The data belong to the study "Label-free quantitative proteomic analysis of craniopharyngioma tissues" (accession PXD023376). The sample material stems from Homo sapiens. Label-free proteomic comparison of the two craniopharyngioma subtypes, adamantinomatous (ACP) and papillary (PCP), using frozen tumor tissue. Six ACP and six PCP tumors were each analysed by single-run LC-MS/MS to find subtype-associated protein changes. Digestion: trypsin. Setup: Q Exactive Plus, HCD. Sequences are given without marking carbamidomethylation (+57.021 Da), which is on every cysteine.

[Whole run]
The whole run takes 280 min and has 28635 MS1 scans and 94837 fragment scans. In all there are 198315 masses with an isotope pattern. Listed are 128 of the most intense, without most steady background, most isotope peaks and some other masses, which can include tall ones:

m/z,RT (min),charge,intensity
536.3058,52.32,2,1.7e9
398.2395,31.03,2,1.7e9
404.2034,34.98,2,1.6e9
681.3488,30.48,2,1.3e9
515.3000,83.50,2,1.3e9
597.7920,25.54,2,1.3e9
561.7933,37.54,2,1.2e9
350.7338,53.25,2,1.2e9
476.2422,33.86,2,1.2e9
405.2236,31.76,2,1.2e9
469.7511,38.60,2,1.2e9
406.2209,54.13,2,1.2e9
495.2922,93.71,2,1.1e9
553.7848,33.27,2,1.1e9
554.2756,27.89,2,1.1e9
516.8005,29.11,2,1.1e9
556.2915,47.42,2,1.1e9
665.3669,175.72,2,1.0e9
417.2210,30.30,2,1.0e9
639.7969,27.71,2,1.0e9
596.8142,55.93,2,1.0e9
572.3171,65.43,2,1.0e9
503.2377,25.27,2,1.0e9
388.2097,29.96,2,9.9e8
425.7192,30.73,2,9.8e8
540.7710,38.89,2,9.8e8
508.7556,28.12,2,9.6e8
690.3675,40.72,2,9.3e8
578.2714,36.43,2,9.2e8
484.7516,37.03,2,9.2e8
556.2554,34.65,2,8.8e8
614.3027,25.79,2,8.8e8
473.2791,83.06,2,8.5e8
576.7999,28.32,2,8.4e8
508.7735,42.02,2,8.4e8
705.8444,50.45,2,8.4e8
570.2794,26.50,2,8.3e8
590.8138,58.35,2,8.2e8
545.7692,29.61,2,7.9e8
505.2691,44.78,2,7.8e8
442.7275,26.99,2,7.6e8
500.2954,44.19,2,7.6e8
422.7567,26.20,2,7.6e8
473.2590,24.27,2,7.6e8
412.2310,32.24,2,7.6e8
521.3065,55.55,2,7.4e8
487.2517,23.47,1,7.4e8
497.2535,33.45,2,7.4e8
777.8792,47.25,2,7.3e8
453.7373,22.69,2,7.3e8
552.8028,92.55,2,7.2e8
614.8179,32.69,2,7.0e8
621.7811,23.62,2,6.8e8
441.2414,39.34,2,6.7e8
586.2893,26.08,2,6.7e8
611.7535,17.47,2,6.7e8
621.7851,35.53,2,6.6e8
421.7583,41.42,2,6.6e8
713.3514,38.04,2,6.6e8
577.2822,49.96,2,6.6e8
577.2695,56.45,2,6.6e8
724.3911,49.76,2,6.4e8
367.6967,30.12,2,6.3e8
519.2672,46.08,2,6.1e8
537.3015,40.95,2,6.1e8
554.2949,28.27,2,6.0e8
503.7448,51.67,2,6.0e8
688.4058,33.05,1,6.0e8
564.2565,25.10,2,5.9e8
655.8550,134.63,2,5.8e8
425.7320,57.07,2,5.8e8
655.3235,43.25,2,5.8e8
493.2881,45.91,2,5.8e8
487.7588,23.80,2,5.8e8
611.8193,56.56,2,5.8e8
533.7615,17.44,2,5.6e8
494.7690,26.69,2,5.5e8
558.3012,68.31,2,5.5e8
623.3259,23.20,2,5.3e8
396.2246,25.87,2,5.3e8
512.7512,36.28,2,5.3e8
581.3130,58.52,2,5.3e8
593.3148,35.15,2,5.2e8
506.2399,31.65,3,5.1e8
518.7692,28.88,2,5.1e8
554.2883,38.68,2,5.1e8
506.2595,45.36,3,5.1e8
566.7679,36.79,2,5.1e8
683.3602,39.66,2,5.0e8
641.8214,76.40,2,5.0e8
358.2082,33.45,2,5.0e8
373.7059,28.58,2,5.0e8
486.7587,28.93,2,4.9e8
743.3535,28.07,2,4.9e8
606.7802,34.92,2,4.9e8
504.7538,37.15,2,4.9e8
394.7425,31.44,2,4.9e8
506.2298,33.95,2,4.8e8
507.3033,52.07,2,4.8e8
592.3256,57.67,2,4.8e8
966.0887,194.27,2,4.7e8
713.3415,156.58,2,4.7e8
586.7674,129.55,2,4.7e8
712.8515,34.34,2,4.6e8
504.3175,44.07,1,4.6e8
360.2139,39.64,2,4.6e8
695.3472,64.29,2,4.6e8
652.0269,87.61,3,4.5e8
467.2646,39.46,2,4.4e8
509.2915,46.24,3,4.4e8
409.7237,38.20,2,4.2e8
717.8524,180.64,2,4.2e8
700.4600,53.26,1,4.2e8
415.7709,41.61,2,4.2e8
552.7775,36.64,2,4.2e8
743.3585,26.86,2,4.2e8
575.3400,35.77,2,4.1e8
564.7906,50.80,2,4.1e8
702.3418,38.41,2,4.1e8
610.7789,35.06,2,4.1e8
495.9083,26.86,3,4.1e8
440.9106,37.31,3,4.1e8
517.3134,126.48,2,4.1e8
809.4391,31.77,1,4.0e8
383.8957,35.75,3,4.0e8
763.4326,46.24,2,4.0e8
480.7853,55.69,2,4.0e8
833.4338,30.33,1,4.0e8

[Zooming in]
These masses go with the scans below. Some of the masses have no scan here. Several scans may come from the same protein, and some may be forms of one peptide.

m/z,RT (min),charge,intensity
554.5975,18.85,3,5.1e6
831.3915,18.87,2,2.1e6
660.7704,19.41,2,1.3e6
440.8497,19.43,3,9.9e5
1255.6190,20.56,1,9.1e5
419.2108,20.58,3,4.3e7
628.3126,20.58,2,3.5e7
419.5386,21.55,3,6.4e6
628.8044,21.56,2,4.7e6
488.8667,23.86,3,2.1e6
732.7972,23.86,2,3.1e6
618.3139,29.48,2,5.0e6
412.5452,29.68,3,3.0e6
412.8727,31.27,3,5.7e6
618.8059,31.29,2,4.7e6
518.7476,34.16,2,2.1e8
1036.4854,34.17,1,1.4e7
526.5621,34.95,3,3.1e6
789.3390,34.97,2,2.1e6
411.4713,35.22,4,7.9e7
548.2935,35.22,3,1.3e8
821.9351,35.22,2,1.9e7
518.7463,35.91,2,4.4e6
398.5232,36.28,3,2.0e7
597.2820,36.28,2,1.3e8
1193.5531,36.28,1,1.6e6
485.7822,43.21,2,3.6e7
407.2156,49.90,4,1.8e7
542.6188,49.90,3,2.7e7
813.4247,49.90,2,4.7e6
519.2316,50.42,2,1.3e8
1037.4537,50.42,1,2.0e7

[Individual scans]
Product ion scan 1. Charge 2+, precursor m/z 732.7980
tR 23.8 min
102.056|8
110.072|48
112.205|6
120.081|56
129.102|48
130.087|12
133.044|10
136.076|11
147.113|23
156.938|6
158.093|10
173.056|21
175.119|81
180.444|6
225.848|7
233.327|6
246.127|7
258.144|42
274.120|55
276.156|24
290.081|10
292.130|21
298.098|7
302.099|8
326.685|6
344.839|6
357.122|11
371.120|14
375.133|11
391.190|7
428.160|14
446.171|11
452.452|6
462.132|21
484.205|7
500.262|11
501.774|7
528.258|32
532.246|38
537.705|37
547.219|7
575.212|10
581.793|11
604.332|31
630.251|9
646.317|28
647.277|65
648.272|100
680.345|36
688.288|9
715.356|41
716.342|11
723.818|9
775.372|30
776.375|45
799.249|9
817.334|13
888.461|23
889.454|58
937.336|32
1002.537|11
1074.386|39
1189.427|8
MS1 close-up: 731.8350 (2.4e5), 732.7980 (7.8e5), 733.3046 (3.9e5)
Peptide candidates: {"GSFVHCEPCDEK": 0.99}
Protein: Insulin-like growth factor-binding protein 5 (IGFBP5, P24593)
What each peak is: 648.272 = y5 | 120.081 = immonium F | 274.120 = b3-H2O | 110.072 = immonium H | 129.102 = y1-H2O | 258.144 = y2-H2O | 1074.386 = y8 | 537.705 = b9++ | 528.258 = b5 | 937.336 = y7 | 276.156 = y2 | 147.113 = y1 | 292.130 = b3 | 817.334 = b7 | 130.087 = y1-NH3 | 500.262 = a5 | 133.044 = immonium C(cam) | 290.081 = int(CE) | 688.288 = b6 | 630.251 = y5-H2O | 102.056 = immonium E | 1189.427 = b10 | 391.190 = b4 | 298.098 = int(HC)

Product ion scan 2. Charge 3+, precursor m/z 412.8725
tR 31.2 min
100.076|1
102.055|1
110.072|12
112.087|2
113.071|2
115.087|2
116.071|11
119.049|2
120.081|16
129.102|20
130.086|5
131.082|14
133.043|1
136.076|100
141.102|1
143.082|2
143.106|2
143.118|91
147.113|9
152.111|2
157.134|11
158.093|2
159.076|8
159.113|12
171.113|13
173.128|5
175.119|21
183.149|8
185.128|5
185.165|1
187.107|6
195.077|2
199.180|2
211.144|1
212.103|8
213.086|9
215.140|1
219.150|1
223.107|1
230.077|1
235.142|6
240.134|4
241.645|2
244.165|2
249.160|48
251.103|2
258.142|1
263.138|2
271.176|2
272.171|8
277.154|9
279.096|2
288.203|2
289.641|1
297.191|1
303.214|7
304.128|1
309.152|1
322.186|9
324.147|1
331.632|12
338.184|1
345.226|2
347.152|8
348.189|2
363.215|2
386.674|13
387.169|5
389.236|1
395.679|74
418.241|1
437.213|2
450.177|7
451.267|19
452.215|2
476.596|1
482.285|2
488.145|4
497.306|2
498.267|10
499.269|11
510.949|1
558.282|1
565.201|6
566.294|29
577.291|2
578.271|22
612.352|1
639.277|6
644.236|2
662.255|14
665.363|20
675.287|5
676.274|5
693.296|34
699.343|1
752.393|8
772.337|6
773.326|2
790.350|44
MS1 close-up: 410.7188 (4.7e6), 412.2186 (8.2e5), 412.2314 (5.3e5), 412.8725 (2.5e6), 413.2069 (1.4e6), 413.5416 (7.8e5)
Peptide candidates: {"AVYLPN[+0.9840]CDRK": 0.99}
Protein: Insulin-like growth factor-binding protein 5 (IGFBP5, P24593)
What each peak is: 136.076 = immonium Y | 143.118 = a2 | 395.679 = y6++ | 249.160 = int(YL-CO) | 790.350 = y6 | 693.296 = y5 | 578.271 = y4 | 129.102 = y1-H2O | 386.674 = y6-H2O++ | 171.113 = b2 | 213.086 = int(PN[+0.9840]) | 277.154 = int(YL) | 147.113 = y1 | 183.149 = int(LP-CO) | 347.152 = y5++ | 303.214 = y2 | 772.337 = y6-H2O | 235.142 = int(VY-CO) | 130.086 = y1-NH3 | 387.169 = y6-NH3++ | 675.287 = y5-H2O | 676.274 = y5-NH3 | 488.145 = int(PN[+0.9840]CD) | 263.138 = int(VY) | 152.111 = y2++ | 773.326 = y6-NH3 | 112.087 = immonium R-NH3 | 418.241 = y3 | 211.144 = int(LP) | 133.043 = immonium C(cam) | 289.641 = y4++

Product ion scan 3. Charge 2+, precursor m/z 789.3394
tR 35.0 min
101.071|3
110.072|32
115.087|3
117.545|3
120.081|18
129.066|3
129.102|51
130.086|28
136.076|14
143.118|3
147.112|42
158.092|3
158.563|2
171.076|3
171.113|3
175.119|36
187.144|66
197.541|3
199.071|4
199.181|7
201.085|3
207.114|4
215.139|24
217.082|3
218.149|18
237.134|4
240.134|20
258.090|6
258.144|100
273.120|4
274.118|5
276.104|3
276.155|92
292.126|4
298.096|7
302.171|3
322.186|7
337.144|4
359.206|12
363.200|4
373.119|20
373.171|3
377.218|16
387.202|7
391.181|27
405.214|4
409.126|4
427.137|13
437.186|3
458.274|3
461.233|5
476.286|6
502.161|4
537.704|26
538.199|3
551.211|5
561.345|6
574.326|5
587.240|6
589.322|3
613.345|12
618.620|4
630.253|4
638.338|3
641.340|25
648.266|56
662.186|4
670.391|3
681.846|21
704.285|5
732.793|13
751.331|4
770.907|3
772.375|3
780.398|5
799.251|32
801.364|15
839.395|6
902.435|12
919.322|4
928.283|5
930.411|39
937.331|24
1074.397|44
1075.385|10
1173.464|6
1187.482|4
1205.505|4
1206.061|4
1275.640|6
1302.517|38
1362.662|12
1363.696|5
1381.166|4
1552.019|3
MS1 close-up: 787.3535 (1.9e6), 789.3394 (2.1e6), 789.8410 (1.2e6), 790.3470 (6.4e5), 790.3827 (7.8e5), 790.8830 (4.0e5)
Compared with scan 1, the neutral mass is about 113.08 Da heavier. Shared peaks include scan 1's y1, y2, y5, y7 and y8. Shifted by that mass: scan 1's b3 to 405.214 (b4 here), b5 to 641.340 (b6 here), b6 to 801.364 (b7 here), b7 to 930.411 (b8 here), b10 to 1302.517 (b11 here).
Peptide candidates: {"LGSFVHCEPCDEK": 0.99}
Protein: Insulin-like growth factor-binding protein 5 (IGFBP5, P24593)
What each peak is: 258.144 = b3 | 276.155 = y2 | 648.266 = y5 | 129.102 = y1-H2O | 1074.397 = y8 | 147.112 = y1 | 930.411 = b8 | 1302.517 = b11 | 110.072 = immonium H | 130.086 = y1-NH3 | 391.181 = y3 | 537.704 = y8++ | 641.340 = b6 | 937.331 = y7 | 373.119 = int(PCD) | 240.134 = b3-H2O | 120.081 = immonium F | 377.218 = a4 | 801.364 = b7 | 427.137 = int(HCE) | 732.793 = y12++ | 613.345 = a6 | 298.096 = int(HC) | 387.202 = b4-H2O | 1173.464 = y9 | 587.240 = y9++ | 258.090 = int(PC) | 274.118 = int(GSF-H2O) | 704.285 = y11++ | 551.211 = y4 | 630.253 = y5-H2O | 409.126 = int(HCE-H2O) | 237.134 = int(VH) | 292.126 = int(GSF) | 1187.482 = b10 | 919.322 = y7-H2O | 405.214 = b4 | 502.161 = int(EPCD) | 143.118 = a2 | 171.113 = b2 | 373.171 = y3-H2O

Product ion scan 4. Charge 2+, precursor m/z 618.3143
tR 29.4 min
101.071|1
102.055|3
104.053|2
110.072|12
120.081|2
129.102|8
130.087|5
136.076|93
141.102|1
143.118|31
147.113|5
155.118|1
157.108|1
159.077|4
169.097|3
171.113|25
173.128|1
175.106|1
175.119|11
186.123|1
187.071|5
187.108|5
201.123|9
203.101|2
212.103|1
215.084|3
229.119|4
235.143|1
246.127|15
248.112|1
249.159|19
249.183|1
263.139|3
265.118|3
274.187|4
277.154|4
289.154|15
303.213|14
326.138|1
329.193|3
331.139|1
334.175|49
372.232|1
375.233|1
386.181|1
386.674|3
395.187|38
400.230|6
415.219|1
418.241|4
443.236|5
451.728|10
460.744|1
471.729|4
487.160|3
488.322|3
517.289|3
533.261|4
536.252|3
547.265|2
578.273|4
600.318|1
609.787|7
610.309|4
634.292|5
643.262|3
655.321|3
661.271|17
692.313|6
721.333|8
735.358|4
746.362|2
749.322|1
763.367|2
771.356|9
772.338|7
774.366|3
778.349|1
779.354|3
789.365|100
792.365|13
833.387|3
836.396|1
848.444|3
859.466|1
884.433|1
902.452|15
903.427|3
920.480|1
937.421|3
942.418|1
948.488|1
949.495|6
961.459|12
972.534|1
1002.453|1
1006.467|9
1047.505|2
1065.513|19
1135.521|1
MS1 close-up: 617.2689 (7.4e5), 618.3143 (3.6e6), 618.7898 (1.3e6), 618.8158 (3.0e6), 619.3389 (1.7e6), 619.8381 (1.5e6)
Compared with scan 2, this peptide measures about 0.98 Da lighter. Recurring here: that scan's b2, y1, y2, y3 and y4. Moved by the same mass, divided by the ion's charge: scan 2's y5 to 692.313, y6 to 789.365, y6++ to 395.187.
Peptide candidates: {"AVYLPNCDRK": 0.99}
Protein: Insulin-like growth factor-binding protein 5 (IGFBP5, P24593)
What each peak is: 789.365 = y6 | 136.076 = immonium Y | 334.175 = b3 | 395.187 = y6++ | 143.118 = a2 | 171.113 = b2 | 1065.513 = y8 | 249.159 = int(YL-CO) | 902.452 = y7 | 303.213 = y2 | 451.728 = y7++ | 771.356 = y6-H2O | 129.102 = y1-H2O | 772.338 = y6-NH3 | 692.313 = y5 | 400.230 = y3-H2O | 147.113 = y1 | 130.087 = y1-NH3 | 418.241 = y3 | 277.154 = int(YL) | 578.273 = y4 | 533.261 = y8++ | 263.139 = int(VY) | 536.252 = b9-H2O++ | 386.674 = y6-NH3++ | 487.160 = int(PNCD) | 643.262 = int(PNCDR) | 1047.505 = y8-H2O | 212.103 = int(PN) | 884.433 = y7-H2O | 386.181 = y6-H2O++ | 235.143 = int(VY-CO)

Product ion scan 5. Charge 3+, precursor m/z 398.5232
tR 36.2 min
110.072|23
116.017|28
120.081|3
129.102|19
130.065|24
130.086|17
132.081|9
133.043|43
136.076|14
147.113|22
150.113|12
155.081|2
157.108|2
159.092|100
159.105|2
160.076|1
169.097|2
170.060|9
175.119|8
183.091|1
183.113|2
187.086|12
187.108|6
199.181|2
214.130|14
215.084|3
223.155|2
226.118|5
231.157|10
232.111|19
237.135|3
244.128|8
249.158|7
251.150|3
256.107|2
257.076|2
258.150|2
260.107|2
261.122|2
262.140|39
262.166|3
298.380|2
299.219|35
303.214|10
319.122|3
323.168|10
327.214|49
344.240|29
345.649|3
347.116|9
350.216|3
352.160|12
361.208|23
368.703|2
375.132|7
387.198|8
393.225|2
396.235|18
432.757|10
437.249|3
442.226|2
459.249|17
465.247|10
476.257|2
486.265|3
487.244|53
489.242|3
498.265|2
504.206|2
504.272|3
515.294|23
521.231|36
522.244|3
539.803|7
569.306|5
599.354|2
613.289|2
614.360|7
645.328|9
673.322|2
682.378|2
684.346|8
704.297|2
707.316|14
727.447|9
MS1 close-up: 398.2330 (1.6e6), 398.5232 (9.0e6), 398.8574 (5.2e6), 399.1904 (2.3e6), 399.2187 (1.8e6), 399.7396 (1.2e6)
Peptide candidates: {"RGICWCVDK": 0.99}
Protein: Insulin-like growth factor-binding protein 5 (IGFBP5, P24593)
What each peak is: 159.092 = immonium W | 487.244 = b4 | 327.214 = b3 | 133.043 = immonium C(cam) | 262.140 = y2 | 299.219 = a3 | 361.208 = y3 | 147.113 = y1 | 232.111 = int(CV-CO) | 129.102 = y1-H2O | 459.249 = a4 | 130.086 = y1-NH3 | 707.316 = y5 | 214.130 = b2 | 347.116 = int(CW) | 645.328 = a5 | 244.128 = b4++ | 375.132 = int(CVD) | 345.649 = y5-NH3++ | 319.122 = int(CW-CO) | 260.107 = int(CV) | 673.322 = b5 | 261.122 = y4++
Likely co-fragmented peptide: IDVHLVPDRK, charge 3, m/z 397.90; its peaks: 303.214 = y2 | 465.247 = b4 | 515.294 = y4 | 614.360 = y5 | 727.447 = y6

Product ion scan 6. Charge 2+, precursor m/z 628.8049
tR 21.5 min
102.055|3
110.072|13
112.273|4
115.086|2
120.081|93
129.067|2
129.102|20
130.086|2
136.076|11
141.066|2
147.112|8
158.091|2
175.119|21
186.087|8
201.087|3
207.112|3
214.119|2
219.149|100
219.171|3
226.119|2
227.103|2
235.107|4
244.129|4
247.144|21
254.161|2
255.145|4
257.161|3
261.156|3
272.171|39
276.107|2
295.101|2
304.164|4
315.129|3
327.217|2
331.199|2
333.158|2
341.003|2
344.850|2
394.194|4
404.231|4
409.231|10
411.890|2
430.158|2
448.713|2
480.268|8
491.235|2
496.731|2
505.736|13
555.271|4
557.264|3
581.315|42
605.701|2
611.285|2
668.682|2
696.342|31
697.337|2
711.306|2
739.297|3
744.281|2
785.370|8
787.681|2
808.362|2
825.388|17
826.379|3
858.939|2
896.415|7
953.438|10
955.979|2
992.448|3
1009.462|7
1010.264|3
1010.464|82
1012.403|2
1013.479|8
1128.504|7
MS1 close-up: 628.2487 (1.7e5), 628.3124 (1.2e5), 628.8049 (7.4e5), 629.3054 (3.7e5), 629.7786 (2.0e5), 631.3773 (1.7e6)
Peptide candidates: {"FVGGAEN[+0.9840]TAHPR": 0.99}
Protein: Insulin-like growth factor-binding protein 5 (IGFBP5, P24593)
What each peak is: 219.149 = a2 | 120.081 = immonium F | 1010.464 = y10 | 581.315 = y5 | 272.171 = y2 | 696.342 = y6 | 247.144 = b2 | 175.119 = y1 | 825.388 = y7 | 505.736 = y10++ | 110.072 = immonium H | 409.231 = y3 | 953.438 = y9 | 480.268 = y4 | 186.087 = int(GGA) | 896.415 = y8 | 255.145 = y2-NH3 | 555.271 = y11++ | 304.164 = b3 | 102.055 = immonium E | 992.448 = y10-H2O | 201.087 = int(AE) | 315.129 = int(GGAE) | 448.713 = y8++ | 158.091 = y1-NH3 | 214.119 = int(VGG) | 496.731 = y10-H2O++ | 254.161 = y2-H2O | 808.362 = y7-NH3 | 129.067 = int(GA)

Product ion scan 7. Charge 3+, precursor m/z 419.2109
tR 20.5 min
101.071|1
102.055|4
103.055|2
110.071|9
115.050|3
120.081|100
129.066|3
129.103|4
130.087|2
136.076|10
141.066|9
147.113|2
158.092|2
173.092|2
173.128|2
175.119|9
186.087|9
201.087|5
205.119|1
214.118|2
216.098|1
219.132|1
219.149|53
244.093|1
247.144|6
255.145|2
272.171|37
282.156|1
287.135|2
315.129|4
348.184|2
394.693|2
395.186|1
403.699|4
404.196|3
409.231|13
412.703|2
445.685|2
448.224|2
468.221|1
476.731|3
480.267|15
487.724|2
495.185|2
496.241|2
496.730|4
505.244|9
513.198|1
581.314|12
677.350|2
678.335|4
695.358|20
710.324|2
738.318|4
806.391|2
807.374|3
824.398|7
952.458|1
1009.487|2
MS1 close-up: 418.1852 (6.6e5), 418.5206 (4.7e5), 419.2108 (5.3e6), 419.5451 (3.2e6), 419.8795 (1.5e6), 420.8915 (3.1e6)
Against scan 6, this peptide measures about 0.98 Da lighter. Shared peaks include scan 6's b2, y1, y2, y3, y4 and y5. Moved by the same mass, divided by the ion's charge: that scan's y6 to 695.358, y7 to 824.398, y8++ to 448.224, y9 to 952.458, y10 to 1009.487.
Peptide candidates: {"FVGGAENTAHPR": 0.99}
Protein: Insulin-like growth factor-binding protein 5 (IGFBP5, P24593)
What each peak is: 120.081 = immonium F | 219.149 = a2 | 272.171 = y2 | 695.358 = y6 | 480.267 = y4 | 409.231 = y3 | 581.314 = y5 | 186.087 = int(GGA) | 505.244 = y10++ | 110.071 = immonium H | 175.119 = y1 | 824.398 = y7 | 247.144 = b2 | 201.087 = int(AE) | 102.055 = immonium E | 403.699 = y7-H2O++ | 678.335 = y6-NH3 | 496.730 = y10-NH3++ | 315.129 = int(AEN) | 476.731 = y9++ | 129.066 = int(GA) | 807.374 = y7-NH3 | 115.050 = int(GG) | 448.224 = y8++ | 677.350 = y6-H2O | 348.184 = y6++ | 287.135 = int(NTA) | 173.092 = int(TA) | 255.145 = y2-NH3 | 806.391 = y7-H2O | 158.092 = y1-NH3 | 412.703 = y7++ | 496.241 = y10-H2O++ | 214.118 = int(VGG) | 1009.487 = y10 | 101.071 = int(GA-CO) | 216.098 = int(NT) | 244.093 = int(EN) | 468.221 = y9-NH3++ | 205.119 = y3++ | 282.156 = y5-H2O++ | 952.458 = y9

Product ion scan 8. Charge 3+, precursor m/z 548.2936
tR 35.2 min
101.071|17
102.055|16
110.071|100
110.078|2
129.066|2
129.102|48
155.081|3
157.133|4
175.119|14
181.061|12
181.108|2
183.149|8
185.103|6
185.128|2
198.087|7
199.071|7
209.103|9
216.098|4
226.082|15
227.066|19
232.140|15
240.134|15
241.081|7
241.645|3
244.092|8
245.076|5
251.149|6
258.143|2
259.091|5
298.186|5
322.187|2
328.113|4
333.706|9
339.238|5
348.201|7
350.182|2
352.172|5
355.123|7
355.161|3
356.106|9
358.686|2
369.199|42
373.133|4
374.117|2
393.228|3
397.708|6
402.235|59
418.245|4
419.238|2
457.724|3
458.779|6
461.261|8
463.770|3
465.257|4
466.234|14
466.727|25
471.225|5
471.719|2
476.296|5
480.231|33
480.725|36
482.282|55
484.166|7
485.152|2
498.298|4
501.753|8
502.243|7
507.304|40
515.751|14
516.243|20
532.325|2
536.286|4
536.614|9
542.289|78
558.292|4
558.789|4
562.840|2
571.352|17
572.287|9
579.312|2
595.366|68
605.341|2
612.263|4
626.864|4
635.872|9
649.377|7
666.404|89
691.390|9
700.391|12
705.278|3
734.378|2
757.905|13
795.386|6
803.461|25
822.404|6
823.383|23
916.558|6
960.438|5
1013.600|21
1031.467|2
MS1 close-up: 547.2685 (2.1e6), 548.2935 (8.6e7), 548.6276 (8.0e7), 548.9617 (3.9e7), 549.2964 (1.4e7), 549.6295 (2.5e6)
Peptide candidates: {"QDEEKPLHALLHGR": 0.99}
Protein: Insulin-like growth factor-binding protein 5 (IGFBP5, P24593)
What each peak is: 110.071 = immonium H | 666.404 = y6 | 542.289 = parent-H2O+++ | 595.366 = y5 | 402.235 = y7++ | 482.282 = y4 | 369.199 = y3 | 507.304 = y9++ | 480.725 = b8-NH3++ | 480.231 = b8-H2O++ | 803.461 = y7 | 823.383 = b7-NH3 | 1013.600 = y9 | 516.243 = b9-NH3++ | 227.066 = b2-NH3 | 571.352 = y10++ | 101.071 = a1 | 102.055 = immonium E | 240.134 = int(EK-H2O) | 232.140 = y2 | 226.082 = b2-H2O | 515.751 = b9-H2O++ | 175.119 = y1 | 757.905 = y13++ | 700.391 = y12++ | 691.390 = y12-H2O++ | 356.106 = b3-NH3 | 209.103 = int(HA) | 635.872 = y11++ | 333.706 = y6++ | 572.287 = b10-H2O++ | 244.092 = b2 | 484.166 = b4-H2O | 348.201 = int(PLH) | 355.123 = b3-H2O | 241.081 = int(EE-H2O) | 649.377 = y6-NH3 | 458.779 = y8++ | 822.404 = b7-H2O | 251.149 = int(LH) | 185.103 = y3++ | 352.172 = y3-NH3 | 960.438 = b8-NH3 | 476.296 = int(KPLH) | 245.076 = int(DE) | 339.238 = int(KPL) | 259.091 = int(EE) | 298.186 = y5++ | 626.864 = y11-H2O++ | 157.133 = int(AL-CO) | 216.098 = a2 | 373.133 = b3 | 612.263 = b5-H2O | 465.257 = y4-NH3 | 241.645 = y4++ | 355.161 = b6-H2O++ | 181.108 = int(HA-CO) | 374.117 = int(DEE) | 485.152 = b4-NH3 | 322.187 = int(LHA) | 185.128 = int(AL) | 562.840 = y10-NH3++ | 419.238 = int(PLHA) | 258.143 = int(EK) | 532.325 = int(PLHAL)

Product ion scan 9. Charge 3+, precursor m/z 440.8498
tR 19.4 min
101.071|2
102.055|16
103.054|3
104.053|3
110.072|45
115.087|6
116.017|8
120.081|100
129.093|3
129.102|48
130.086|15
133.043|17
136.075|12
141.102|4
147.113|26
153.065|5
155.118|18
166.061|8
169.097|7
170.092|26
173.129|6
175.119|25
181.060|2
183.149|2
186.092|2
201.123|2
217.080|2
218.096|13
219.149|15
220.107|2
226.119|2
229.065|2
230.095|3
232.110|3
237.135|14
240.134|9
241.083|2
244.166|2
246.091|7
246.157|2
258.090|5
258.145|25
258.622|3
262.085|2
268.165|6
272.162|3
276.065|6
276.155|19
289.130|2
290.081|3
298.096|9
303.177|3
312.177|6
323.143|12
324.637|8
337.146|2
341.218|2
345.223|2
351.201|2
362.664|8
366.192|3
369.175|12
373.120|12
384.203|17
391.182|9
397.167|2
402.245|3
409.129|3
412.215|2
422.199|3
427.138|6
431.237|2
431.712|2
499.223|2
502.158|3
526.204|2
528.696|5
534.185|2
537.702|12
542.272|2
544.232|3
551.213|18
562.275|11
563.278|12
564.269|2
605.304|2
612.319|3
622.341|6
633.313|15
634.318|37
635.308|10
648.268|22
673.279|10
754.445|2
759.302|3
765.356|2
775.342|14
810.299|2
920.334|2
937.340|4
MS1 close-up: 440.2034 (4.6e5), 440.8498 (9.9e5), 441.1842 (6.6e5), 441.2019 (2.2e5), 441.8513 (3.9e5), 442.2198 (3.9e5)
Against scan 1, the neutral mass is about 144.05 Da lighter. Recurring here: that scan's y1, y2, y5 and y7. Moved by the same mass: that scan's b5 to 384.203 (b3 here), b6 to 544.232 (b4 here), b7 to 673.279 (b5 here).
Peptide candidates: {"FVHCEPCDEK": 0.99}
Protein: Insulin-like growth factor-binding protein 5 (IGFBP5, P24593)
What each peak is: 120.081 = immonium F | 129.102 = y1-H2O | 110.072 = immonium H | 147.113 = y1 | 258.145 = y2-H2O | 648.268 = y5 | 276.155 = y2 | 551.213 = y4 | 133.043 = immonium C(cam) | 384.203 = b3 | 102.055 = immonium E | 219.149 = a2 | 130.086 = y1-NH3 | 237.135 = int(VH) | 537.702 = y8++ | 373.120 = int(PCD) | 673.279 = b5 | 391.182 = y3 | 298.096 = int(HC) | 324.637 = y5++ | 427.138 = int(HCE) | 276.065 = int(CD) | 258.090 = int(PC) | 528.696 = y8-H2O++ | 937.340 = y7 | 544.232 = b4 | 230.095 = int(PC-CO) | 409.129 = int(HCE-H2O) | 502.158 = int(EPCD) | 366.192 = b3-H2O | 290.081 = int(CE) | 759.302 = y6-H2O | 397.167 = int(VHC) | 262.085 = int(CE-CO) | 534.185 = y4-NH3 | 337.146 = b5++

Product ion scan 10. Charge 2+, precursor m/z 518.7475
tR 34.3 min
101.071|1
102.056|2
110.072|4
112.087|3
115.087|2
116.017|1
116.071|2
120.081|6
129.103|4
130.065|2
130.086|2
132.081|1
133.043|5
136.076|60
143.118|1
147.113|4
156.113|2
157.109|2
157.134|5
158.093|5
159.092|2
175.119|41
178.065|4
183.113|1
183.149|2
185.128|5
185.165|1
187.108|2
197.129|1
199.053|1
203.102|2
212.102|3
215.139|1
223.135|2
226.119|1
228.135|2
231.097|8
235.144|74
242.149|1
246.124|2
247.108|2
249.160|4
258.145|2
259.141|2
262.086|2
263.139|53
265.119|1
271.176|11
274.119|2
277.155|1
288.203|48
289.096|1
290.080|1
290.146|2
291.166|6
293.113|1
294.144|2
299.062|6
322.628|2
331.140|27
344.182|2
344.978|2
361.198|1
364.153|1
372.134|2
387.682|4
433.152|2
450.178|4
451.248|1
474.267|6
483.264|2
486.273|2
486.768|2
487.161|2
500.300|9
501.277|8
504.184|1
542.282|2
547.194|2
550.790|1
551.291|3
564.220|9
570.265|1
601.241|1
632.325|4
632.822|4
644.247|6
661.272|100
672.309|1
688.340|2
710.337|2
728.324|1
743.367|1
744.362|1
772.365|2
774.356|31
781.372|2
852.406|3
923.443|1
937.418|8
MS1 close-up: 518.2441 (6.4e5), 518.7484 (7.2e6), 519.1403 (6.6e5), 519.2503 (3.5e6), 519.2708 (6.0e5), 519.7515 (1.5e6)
Peptide candidates: {"VYLPNCDR": 0.99}
Protein: Insulin-like growth factor-binding protein 5 (IGFBP5, P24593)
What each peak is: 661.272 = y5 | 235.144 = a2 | 136.076 = immonium Y | 263.139 = b2 | 175.119 = y1 | 774.356 = y6 | 331.140 = y5++ | 564.220 = y4 | 937.418 = y7 | 644.247 = y5-NH3 | 133.043 = immonium C(cam) | 158.093 = y1-NH3 | 387.682 = y6++ | 249.160 = int(YL-CO) | 450.178 = y3 | 112.087 = immonium R-NH3 | 212.102 = int(PN) | 322.628 = y5-NH3++ | 547.194 = y4-NH3 | 157.109 = y1-H2O | 487.161 = int(PNCD) | 290.146 = y2 | 433.152 = y3-NH3 | 372.134 = int(PNC) | 277.155 = int(YL)

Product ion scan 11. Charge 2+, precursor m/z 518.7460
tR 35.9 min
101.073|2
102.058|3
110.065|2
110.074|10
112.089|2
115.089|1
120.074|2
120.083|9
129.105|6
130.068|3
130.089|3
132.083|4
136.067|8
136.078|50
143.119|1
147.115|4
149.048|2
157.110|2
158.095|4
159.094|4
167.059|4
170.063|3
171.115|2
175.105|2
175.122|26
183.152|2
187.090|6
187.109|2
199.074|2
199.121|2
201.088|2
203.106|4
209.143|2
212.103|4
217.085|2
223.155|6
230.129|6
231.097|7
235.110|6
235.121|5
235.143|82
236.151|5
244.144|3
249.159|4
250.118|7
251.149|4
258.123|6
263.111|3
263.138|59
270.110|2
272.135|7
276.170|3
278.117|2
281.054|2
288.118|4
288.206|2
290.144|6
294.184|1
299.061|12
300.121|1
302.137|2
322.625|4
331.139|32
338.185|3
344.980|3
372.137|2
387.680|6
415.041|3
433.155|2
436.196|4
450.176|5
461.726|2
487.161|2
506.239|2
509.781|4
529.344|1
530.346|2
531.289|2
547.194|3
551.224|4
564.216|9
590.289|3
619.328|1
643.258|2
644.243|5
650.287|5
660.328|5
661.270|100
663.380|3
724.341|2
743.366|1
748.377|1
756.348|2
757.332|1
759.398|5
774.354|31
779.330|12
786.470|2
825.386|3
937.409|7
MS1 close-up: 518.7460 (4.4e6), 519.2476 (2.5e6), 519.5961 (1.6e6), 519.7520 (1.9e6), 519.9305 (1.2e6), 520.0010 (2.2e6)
The same precursor as scan 10, but 2 min later. Recurring here: that scan's y2, y3, y4, y5, y5++, y6, y6++ and y7.
Peptide candidates: {"VYLPNCDR": 0.99}
Protein: Insulin-like growth factor-binding protein 5 (IGFBP5, P24593)
What each peak is: 661.270 = y5 | 235.143 = a2 | 263.138 = b2 | 331.139 = y5++ | 774.354 = y6 | 564.216 = y4 | 937.409 = y7 | 272.135 = y2-H2O | 290.144 = y2 | 387.680 = y6++ | 450.176 = y3 | 644.243 = y5-NH3 | 212.103 = int(PN) | 322.625 = y5-NH3++ | 547.194 = y4-NH3 | 643.258 = y5-H2O | 487.161 = int(PNCD) | 756.348 = y6-H2O | 757.332 = y6-NH3

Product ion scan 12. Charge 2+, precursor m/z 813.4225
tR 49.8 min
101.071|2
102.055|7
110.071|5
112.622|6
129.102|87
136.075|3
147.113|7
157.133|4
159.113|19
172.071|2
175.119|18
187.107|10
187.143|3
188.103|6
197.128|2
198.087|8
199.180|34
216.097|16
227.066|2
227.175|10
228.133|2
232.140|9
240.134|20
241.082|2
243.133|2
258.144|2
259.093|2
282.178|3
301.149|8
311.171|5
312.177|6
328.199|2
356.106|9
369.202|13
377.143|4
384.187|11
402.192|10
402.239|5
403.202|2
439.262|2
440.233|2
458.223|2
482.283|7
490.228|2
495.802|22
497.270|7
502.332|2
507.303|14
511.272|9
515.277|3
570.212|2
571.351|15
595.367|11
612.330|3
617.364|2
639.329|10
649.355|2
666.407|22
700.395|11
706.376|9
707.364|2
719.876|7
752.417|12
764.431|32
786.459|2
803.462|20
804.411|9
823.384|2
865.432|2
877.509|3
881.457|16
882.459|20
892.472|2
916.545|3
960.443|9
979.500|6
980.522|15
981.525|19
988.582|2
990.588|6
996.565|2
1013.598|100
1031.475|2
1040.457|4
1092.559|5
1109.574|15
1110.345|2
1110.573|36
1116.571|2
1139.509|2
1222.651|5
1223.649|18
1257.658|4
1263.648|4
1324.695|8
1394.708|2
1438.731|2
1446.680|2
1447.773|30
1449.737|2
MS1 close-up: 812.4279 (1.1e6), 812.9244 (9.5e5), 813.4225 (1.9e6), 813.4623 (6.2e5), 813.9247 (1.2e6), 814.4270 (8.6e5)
Against scan 8, the neutral mass is about 17.03 Da lighter. The peaks in common include that scan's y5, y6, y7, y7++, y9, y9++, y10++ and y12++. Moved by the same mass: that scan's b2 to 227.066, b3 to 356.106.
Peptide candidates: {"[-17.0265]-QDEEKPLHALLHGR": 0.99}
Protein: Insulin-like growth factor-binding protein 5 (IGFBP5, P24593)
What each peak is: 1013.598 = y9 | 666.407 = y6 | 803.462 = y7 | 175.119 = y1 | 571.351 = y10++ | 507.303 = y9++ | 369.202 = y3 | 700.395 = y12++ | 595.367 = y5 | 960.443 = b8 | 232.140 = y2 | 356.106 = b3 | 804.411 = parent-H2O++ | 482.283 = y4 | 102.055 = immonium E | 110.071 = immonium H | 402.239 = y7++ | 1257.658 = b11 | 916.545 = y8 | 101.071 = immonium Q | 227.066 = b2 | 823.384 = b7 | 1394.708 = b12 | 996.565 = y9-NH3 | 1031.475 = b9

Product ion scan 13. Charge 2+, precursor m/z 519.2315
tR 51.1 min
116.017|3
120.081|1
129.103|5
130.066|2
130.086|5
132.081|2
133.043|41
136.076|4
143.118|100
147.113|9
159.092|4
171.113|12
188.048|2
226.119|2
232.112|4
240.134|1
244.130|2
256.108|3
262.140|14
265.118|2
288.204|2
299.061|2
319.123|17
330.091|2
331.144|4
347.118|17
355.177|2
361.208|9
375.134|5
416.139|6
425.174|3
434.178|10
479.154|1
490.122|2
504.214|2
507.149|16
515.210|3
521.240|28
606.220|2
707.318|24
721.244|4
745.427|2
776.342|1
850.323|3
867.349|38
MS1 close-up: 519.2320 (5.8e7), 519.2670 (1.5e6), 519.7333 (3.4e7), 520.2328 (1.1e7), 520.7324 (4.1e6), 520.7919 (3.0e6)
Against scan 5, the neutral mass is about 156.10 Da lighter. Recurring here: scan 5's y1, y2, y3 and y5. Moved by the same mass: scan 5's b3 to 171.113 (b2 here), b4 to 331.144 (b3 here).
Peptide candidates: {"GICWCVDK": 0.99}
Protein: Insulin-like growth factor-binding protein 5 (IGFBP5, P24593)
What each peak is: 143.118 = a2 | 133.043 = immonium C(cam) | 867.349 = y6 | 521.240 = y4 | 707.318 = y5 | 347.118 = int(CW) | 319.123 = int(CW-CO) | 507.149 = int(CWC) | 262.140 = y2 | 171.113 = b2 | 434.178 = y6++ | 361.208 = y3 | 147.113 = y1 | 129.103 = y1-H2O | 375.134 = int(CVD) | 130.086 = y1-NH3 | 331.144 = b3 | 159.092 = immonium W | 425.174 = y6-H2O++ | 850.323 = y6-NH3 | 606.220 = int(CWCV) | 244.130 = y2-H2O | 504.214 = y4-NH3

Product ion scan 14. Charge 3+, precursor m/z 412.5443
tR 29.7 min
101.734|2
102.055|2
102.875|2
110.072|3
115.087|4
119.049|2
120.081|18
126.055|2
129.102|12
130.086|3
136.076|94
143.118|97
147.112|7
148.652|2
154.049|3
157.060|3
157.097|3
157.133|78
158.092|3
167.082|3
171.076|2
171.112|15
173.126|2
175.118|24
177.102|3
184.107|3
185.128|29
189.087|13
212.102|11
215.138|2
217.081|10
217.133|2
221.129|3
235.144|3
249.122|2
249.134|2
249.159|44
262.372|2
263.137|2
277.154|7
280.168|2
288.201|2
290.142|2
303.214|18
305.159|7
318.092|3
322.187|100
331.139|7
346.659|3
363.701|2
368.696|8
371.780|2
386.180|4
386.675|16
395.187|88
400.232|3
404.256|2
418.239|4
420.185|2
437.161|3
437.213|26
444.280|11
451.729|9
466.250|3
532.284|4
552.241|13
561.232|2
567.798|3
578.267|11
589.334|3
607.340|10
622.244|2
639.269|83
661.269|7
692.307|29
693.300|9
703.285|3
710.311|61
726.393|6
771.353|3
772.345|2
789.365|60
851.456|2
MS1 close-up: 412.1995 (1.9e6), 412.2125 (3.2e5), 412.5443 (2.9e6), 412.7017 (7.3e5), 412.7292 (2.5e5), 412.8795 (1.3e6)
The same neutral mass as scan 4, at another charge and at about the same time. Recurring here: scan 4's y1, y2, y3, y4, y5, y6, y6++ and y7++.
Peptide candidates: {"AVYLPNCDRK": 0.99}
Protein: Insulin-like growth factor-binding protein 5 (IGFBP5, P24593)
What each peak is: 143.118 = a2 | 136.076 = immonium Y | 395.187 = y6++ | 789.365 = y6 | 249.159 = int(YL-CO) | 692.307 = y5 | 303.214 = y2 | 386.675 = y6-NH3++ | 171.112 = b2 | 129.102 = y1-H2O | 578.267 = y4 | 212.102 = int(PN) | 451.729 = y7++ | 277.154 = int(YL) | 147.112 = y1 | 418.239 = y3 | 386.180 = y6-H2O++ | 130.086 = y1-NH3 | 771.353 = y6-H2O | 346.659 = y5++ | 400.232 = y3-H2O | 235.144 = int(VY-CO) | 184.107 = int(PN-CO) | 263.137 = int(VY) | 772.345 = y6-NH3

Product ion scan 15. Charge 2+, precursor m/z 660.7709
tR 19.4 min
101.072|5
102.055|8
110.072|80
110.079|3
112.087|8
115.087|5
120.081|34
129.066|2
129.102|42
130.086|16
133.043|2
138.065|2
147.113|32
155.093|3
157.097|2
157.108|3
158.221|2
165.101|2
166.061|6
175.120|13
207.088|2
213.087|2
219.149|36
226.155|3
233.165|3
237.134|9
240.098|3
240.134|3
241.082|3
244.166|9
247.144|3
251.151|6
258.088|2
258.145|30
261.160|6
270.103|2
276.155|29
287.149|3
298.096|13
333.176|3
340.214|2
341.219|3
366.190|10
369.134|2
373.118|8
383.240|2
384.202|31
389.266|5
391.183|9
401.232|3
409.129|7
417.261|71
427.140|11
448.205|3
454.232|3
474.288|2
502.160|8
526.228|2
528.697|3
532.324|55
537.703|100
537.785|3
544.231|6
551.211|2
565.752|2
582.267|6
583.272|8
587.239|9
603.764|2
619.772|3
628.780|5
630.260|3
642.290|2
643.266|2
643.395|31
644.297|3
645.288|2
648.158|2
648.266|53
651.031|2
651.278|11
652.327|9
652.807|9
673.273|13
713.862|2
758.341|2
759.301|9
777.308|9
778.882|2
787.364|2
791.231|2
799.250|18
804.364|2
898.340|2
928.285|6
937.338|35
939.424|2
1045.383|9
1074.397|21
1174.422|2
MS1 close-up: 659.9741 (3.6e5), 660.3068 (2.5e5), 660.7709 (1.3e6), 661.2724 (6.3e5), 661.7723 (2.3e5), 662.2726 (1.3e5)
The same neutral mass as scan 9, at another charge and at about the same time. Recurring here: scan 9's b5, y1, y2, y3, y4, y5, y7 and y8++.
Peptide candidates: {"FVHCEPCDEK": 0.99}
Protein: Insulin-like growth factor-binding protein 5 (IGFBP5, P24593)
What each peak is: 537.703 = y8++ | 110.072 = immonium H | 648.266 = y5 | 129.102 = y1-H2O | 219.149 = a2 | 937.338 = y7 | 120.081 = immonium F | 147.113 = y1 | 384.202 = b3 | 258.145 = y2-H2O | 276.155 = y2 | 1074.397 = y8 | 130.086 = y1-NH3 | 673.273 = b5 | 298.096 = int(HC) | 427.140 = int(HCE) | 366.190 = b3-H2O | 1045.383 = b8 | 587.239 = y9++ | 777.308 = y6 | 237.134 = int(VH) | 391.183 = y3 | 759.301 = y6-H2O | 102.055 = immonium E | 502.160 = int(EPCD) | 373.118 = int(PCD) | 409.129 = int(HCE-H2O) | 544.231 = b4 | 528.697 = y8-H2O++ | 247.144 = b2 | 630.260 = y5-H2O | 133.043 = immonium C(cam) | 551.211 = y4 | 258.088 = int(PC) | 270.103 = int(HC-CO) | 1174.422 = b9 | 526.228 = b4-H2O

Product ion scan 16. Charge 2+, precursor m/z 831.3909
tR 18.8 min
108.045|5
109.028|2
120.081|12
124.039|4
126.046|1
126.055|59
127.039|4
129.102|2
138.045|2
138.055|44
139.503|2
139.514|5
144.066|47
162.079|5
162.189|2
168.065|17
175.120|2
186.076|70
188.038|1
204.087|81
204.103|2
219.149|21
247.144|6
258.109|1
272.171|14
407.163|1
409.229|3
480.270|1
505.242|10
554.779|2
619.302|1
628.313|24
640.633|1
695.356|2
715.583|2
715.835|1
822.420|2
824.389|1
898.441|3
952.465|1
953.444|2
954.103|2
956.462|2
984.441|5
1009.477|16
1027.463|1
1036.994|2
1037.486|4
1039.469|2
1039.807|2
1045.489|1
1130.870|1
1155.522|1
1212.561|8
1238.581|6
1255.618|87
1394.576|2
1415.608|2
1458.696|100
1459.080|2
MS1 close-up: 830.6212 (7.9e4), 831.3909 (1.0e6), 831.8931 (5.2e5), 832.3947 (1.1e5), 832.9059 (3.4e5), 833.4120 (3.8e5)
Peptide candidates: {"FVGGAENT[+406.1587]AHPR": 0.90}
Protein: Insulin-like growth factor-binding protein 5 (IGFBP5, P24593)
What each peak is: 1458.696 = Y1 | 1255.618 = Y0 | 204.087 = HexNAc | 186.076 = HexNAc-H2O | 144.066 = HexNAc fragment | 138.055 = HexNAc fragment | 628.313 = Y0++ | 219.149 = a2 | 168.065 = HexNAc-2H2O | 1009.477 = y10 | 272.171 = y2 | 120.081 = immonium F | 505.242 = y10++ | 247.144 = b2 | 984.441 = b10 | 409.229 = y3 | 695.356 = y6 | 554.779 = y11++ | 175.120 = y1 | 956.462 = a10 | 258.109 = int(GAE) | 824.389 = y7 | 480.270 = y4 | 952.465 = y9

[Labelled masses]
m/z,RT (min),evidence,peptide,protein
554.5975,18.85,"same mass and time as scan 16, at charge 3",FVGGAENT[+406.1587]AHPR,IGFBP5
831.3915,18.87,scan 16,FVGGAENT[+406.1587]AHPR,IGFBP5
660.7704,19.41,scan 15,FVHCEPCDEK,IGFBP5
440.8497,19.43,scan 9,FVHCEPCDEK,IGFBP5
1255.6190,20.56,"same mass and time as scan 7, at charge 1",FVGGAENTAHPR,IGFBP5
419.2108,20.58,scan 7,FVGGAENTAHPR,IGFBP5
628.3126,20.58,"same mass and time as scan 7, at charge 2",FVGGAENTAHPR,IGFBP5
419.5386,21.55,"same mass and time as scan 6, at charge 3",FVGGAEN[+0.9840]TAHPR,IGFBP5
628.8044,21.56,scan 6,FVGGAEN[+0.9840]TAHPR,IGFBP5
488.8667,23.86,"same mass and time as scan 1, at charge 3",GSFVHCEPCDEK,IGFBP5
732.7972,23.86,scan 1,GSFVHCEPCDEK,IGFBP5
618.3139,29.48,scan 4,AVYLPNCDRK,IGFBP5
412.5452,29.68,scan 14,AVYLPNCDRK,IGFBP5
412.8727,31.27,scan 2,AVYLPN[+0.9840]CDRK,IGFBP5
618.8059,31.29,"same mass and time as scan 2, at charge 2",AVYLPN[+0.9840]CDRK,IGFBP5
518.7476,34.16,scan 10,VYLPNCDR,IGFBP5
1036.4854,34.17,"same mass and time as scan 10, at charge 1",VYLPNCDR,IGFBP5
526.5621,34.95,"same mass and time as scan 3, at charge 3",LGSFVHCEPCDEK,IGFBP5
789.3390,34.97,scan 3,LGSFVHCEPCDEK,IGFBP5
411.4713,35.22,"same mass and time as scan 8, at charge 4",QDEEKPLHALLHGR,IGFBP5
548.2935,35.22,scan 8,QDEEKPLHALLHGR,IGFBP5
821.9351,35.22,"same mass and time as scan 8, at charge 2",QDEEKPLHALLHGR,IGFBP5
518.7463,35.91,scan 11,VYLPNCDR,IGFBP5
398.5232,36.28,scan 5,RGICWCVDK,IGFBP5
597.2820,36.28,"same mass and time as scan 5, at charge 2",RGICWCVDK,IGFBP5
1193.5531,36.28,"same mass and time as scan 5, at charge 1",RGICWCVDK,IGFBP5
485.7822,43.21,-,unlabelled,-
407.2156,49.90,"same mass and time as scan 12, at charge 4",[-17.0265]-QDEEKPLHALLHGR,IGFBP5
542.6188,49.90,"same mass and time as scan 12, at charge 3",[-17.0265]-QDEEKPLHALLHGR,IGFBP5
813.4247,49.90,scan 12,[-17.0265]-QDEEKPLHALLHGR,IGFBP5
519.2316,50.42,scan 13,GICWCVDK,IGFBP5
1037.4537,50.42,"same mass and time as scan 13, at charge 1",GICWCVDK,IGFBP5

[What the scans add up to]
- Scans 1, 2, 3, 4, 5, 6, 7, 8, 9, 10, 11, 12, 13, 14, 15 and 16: 9 peptides of Insulin-like growth factor-binding protein 5 (IGFBP5, P24593). These scans cover residues 21-33, 84-97, 165-176, 213-222 and 238-246 of its 272 residues.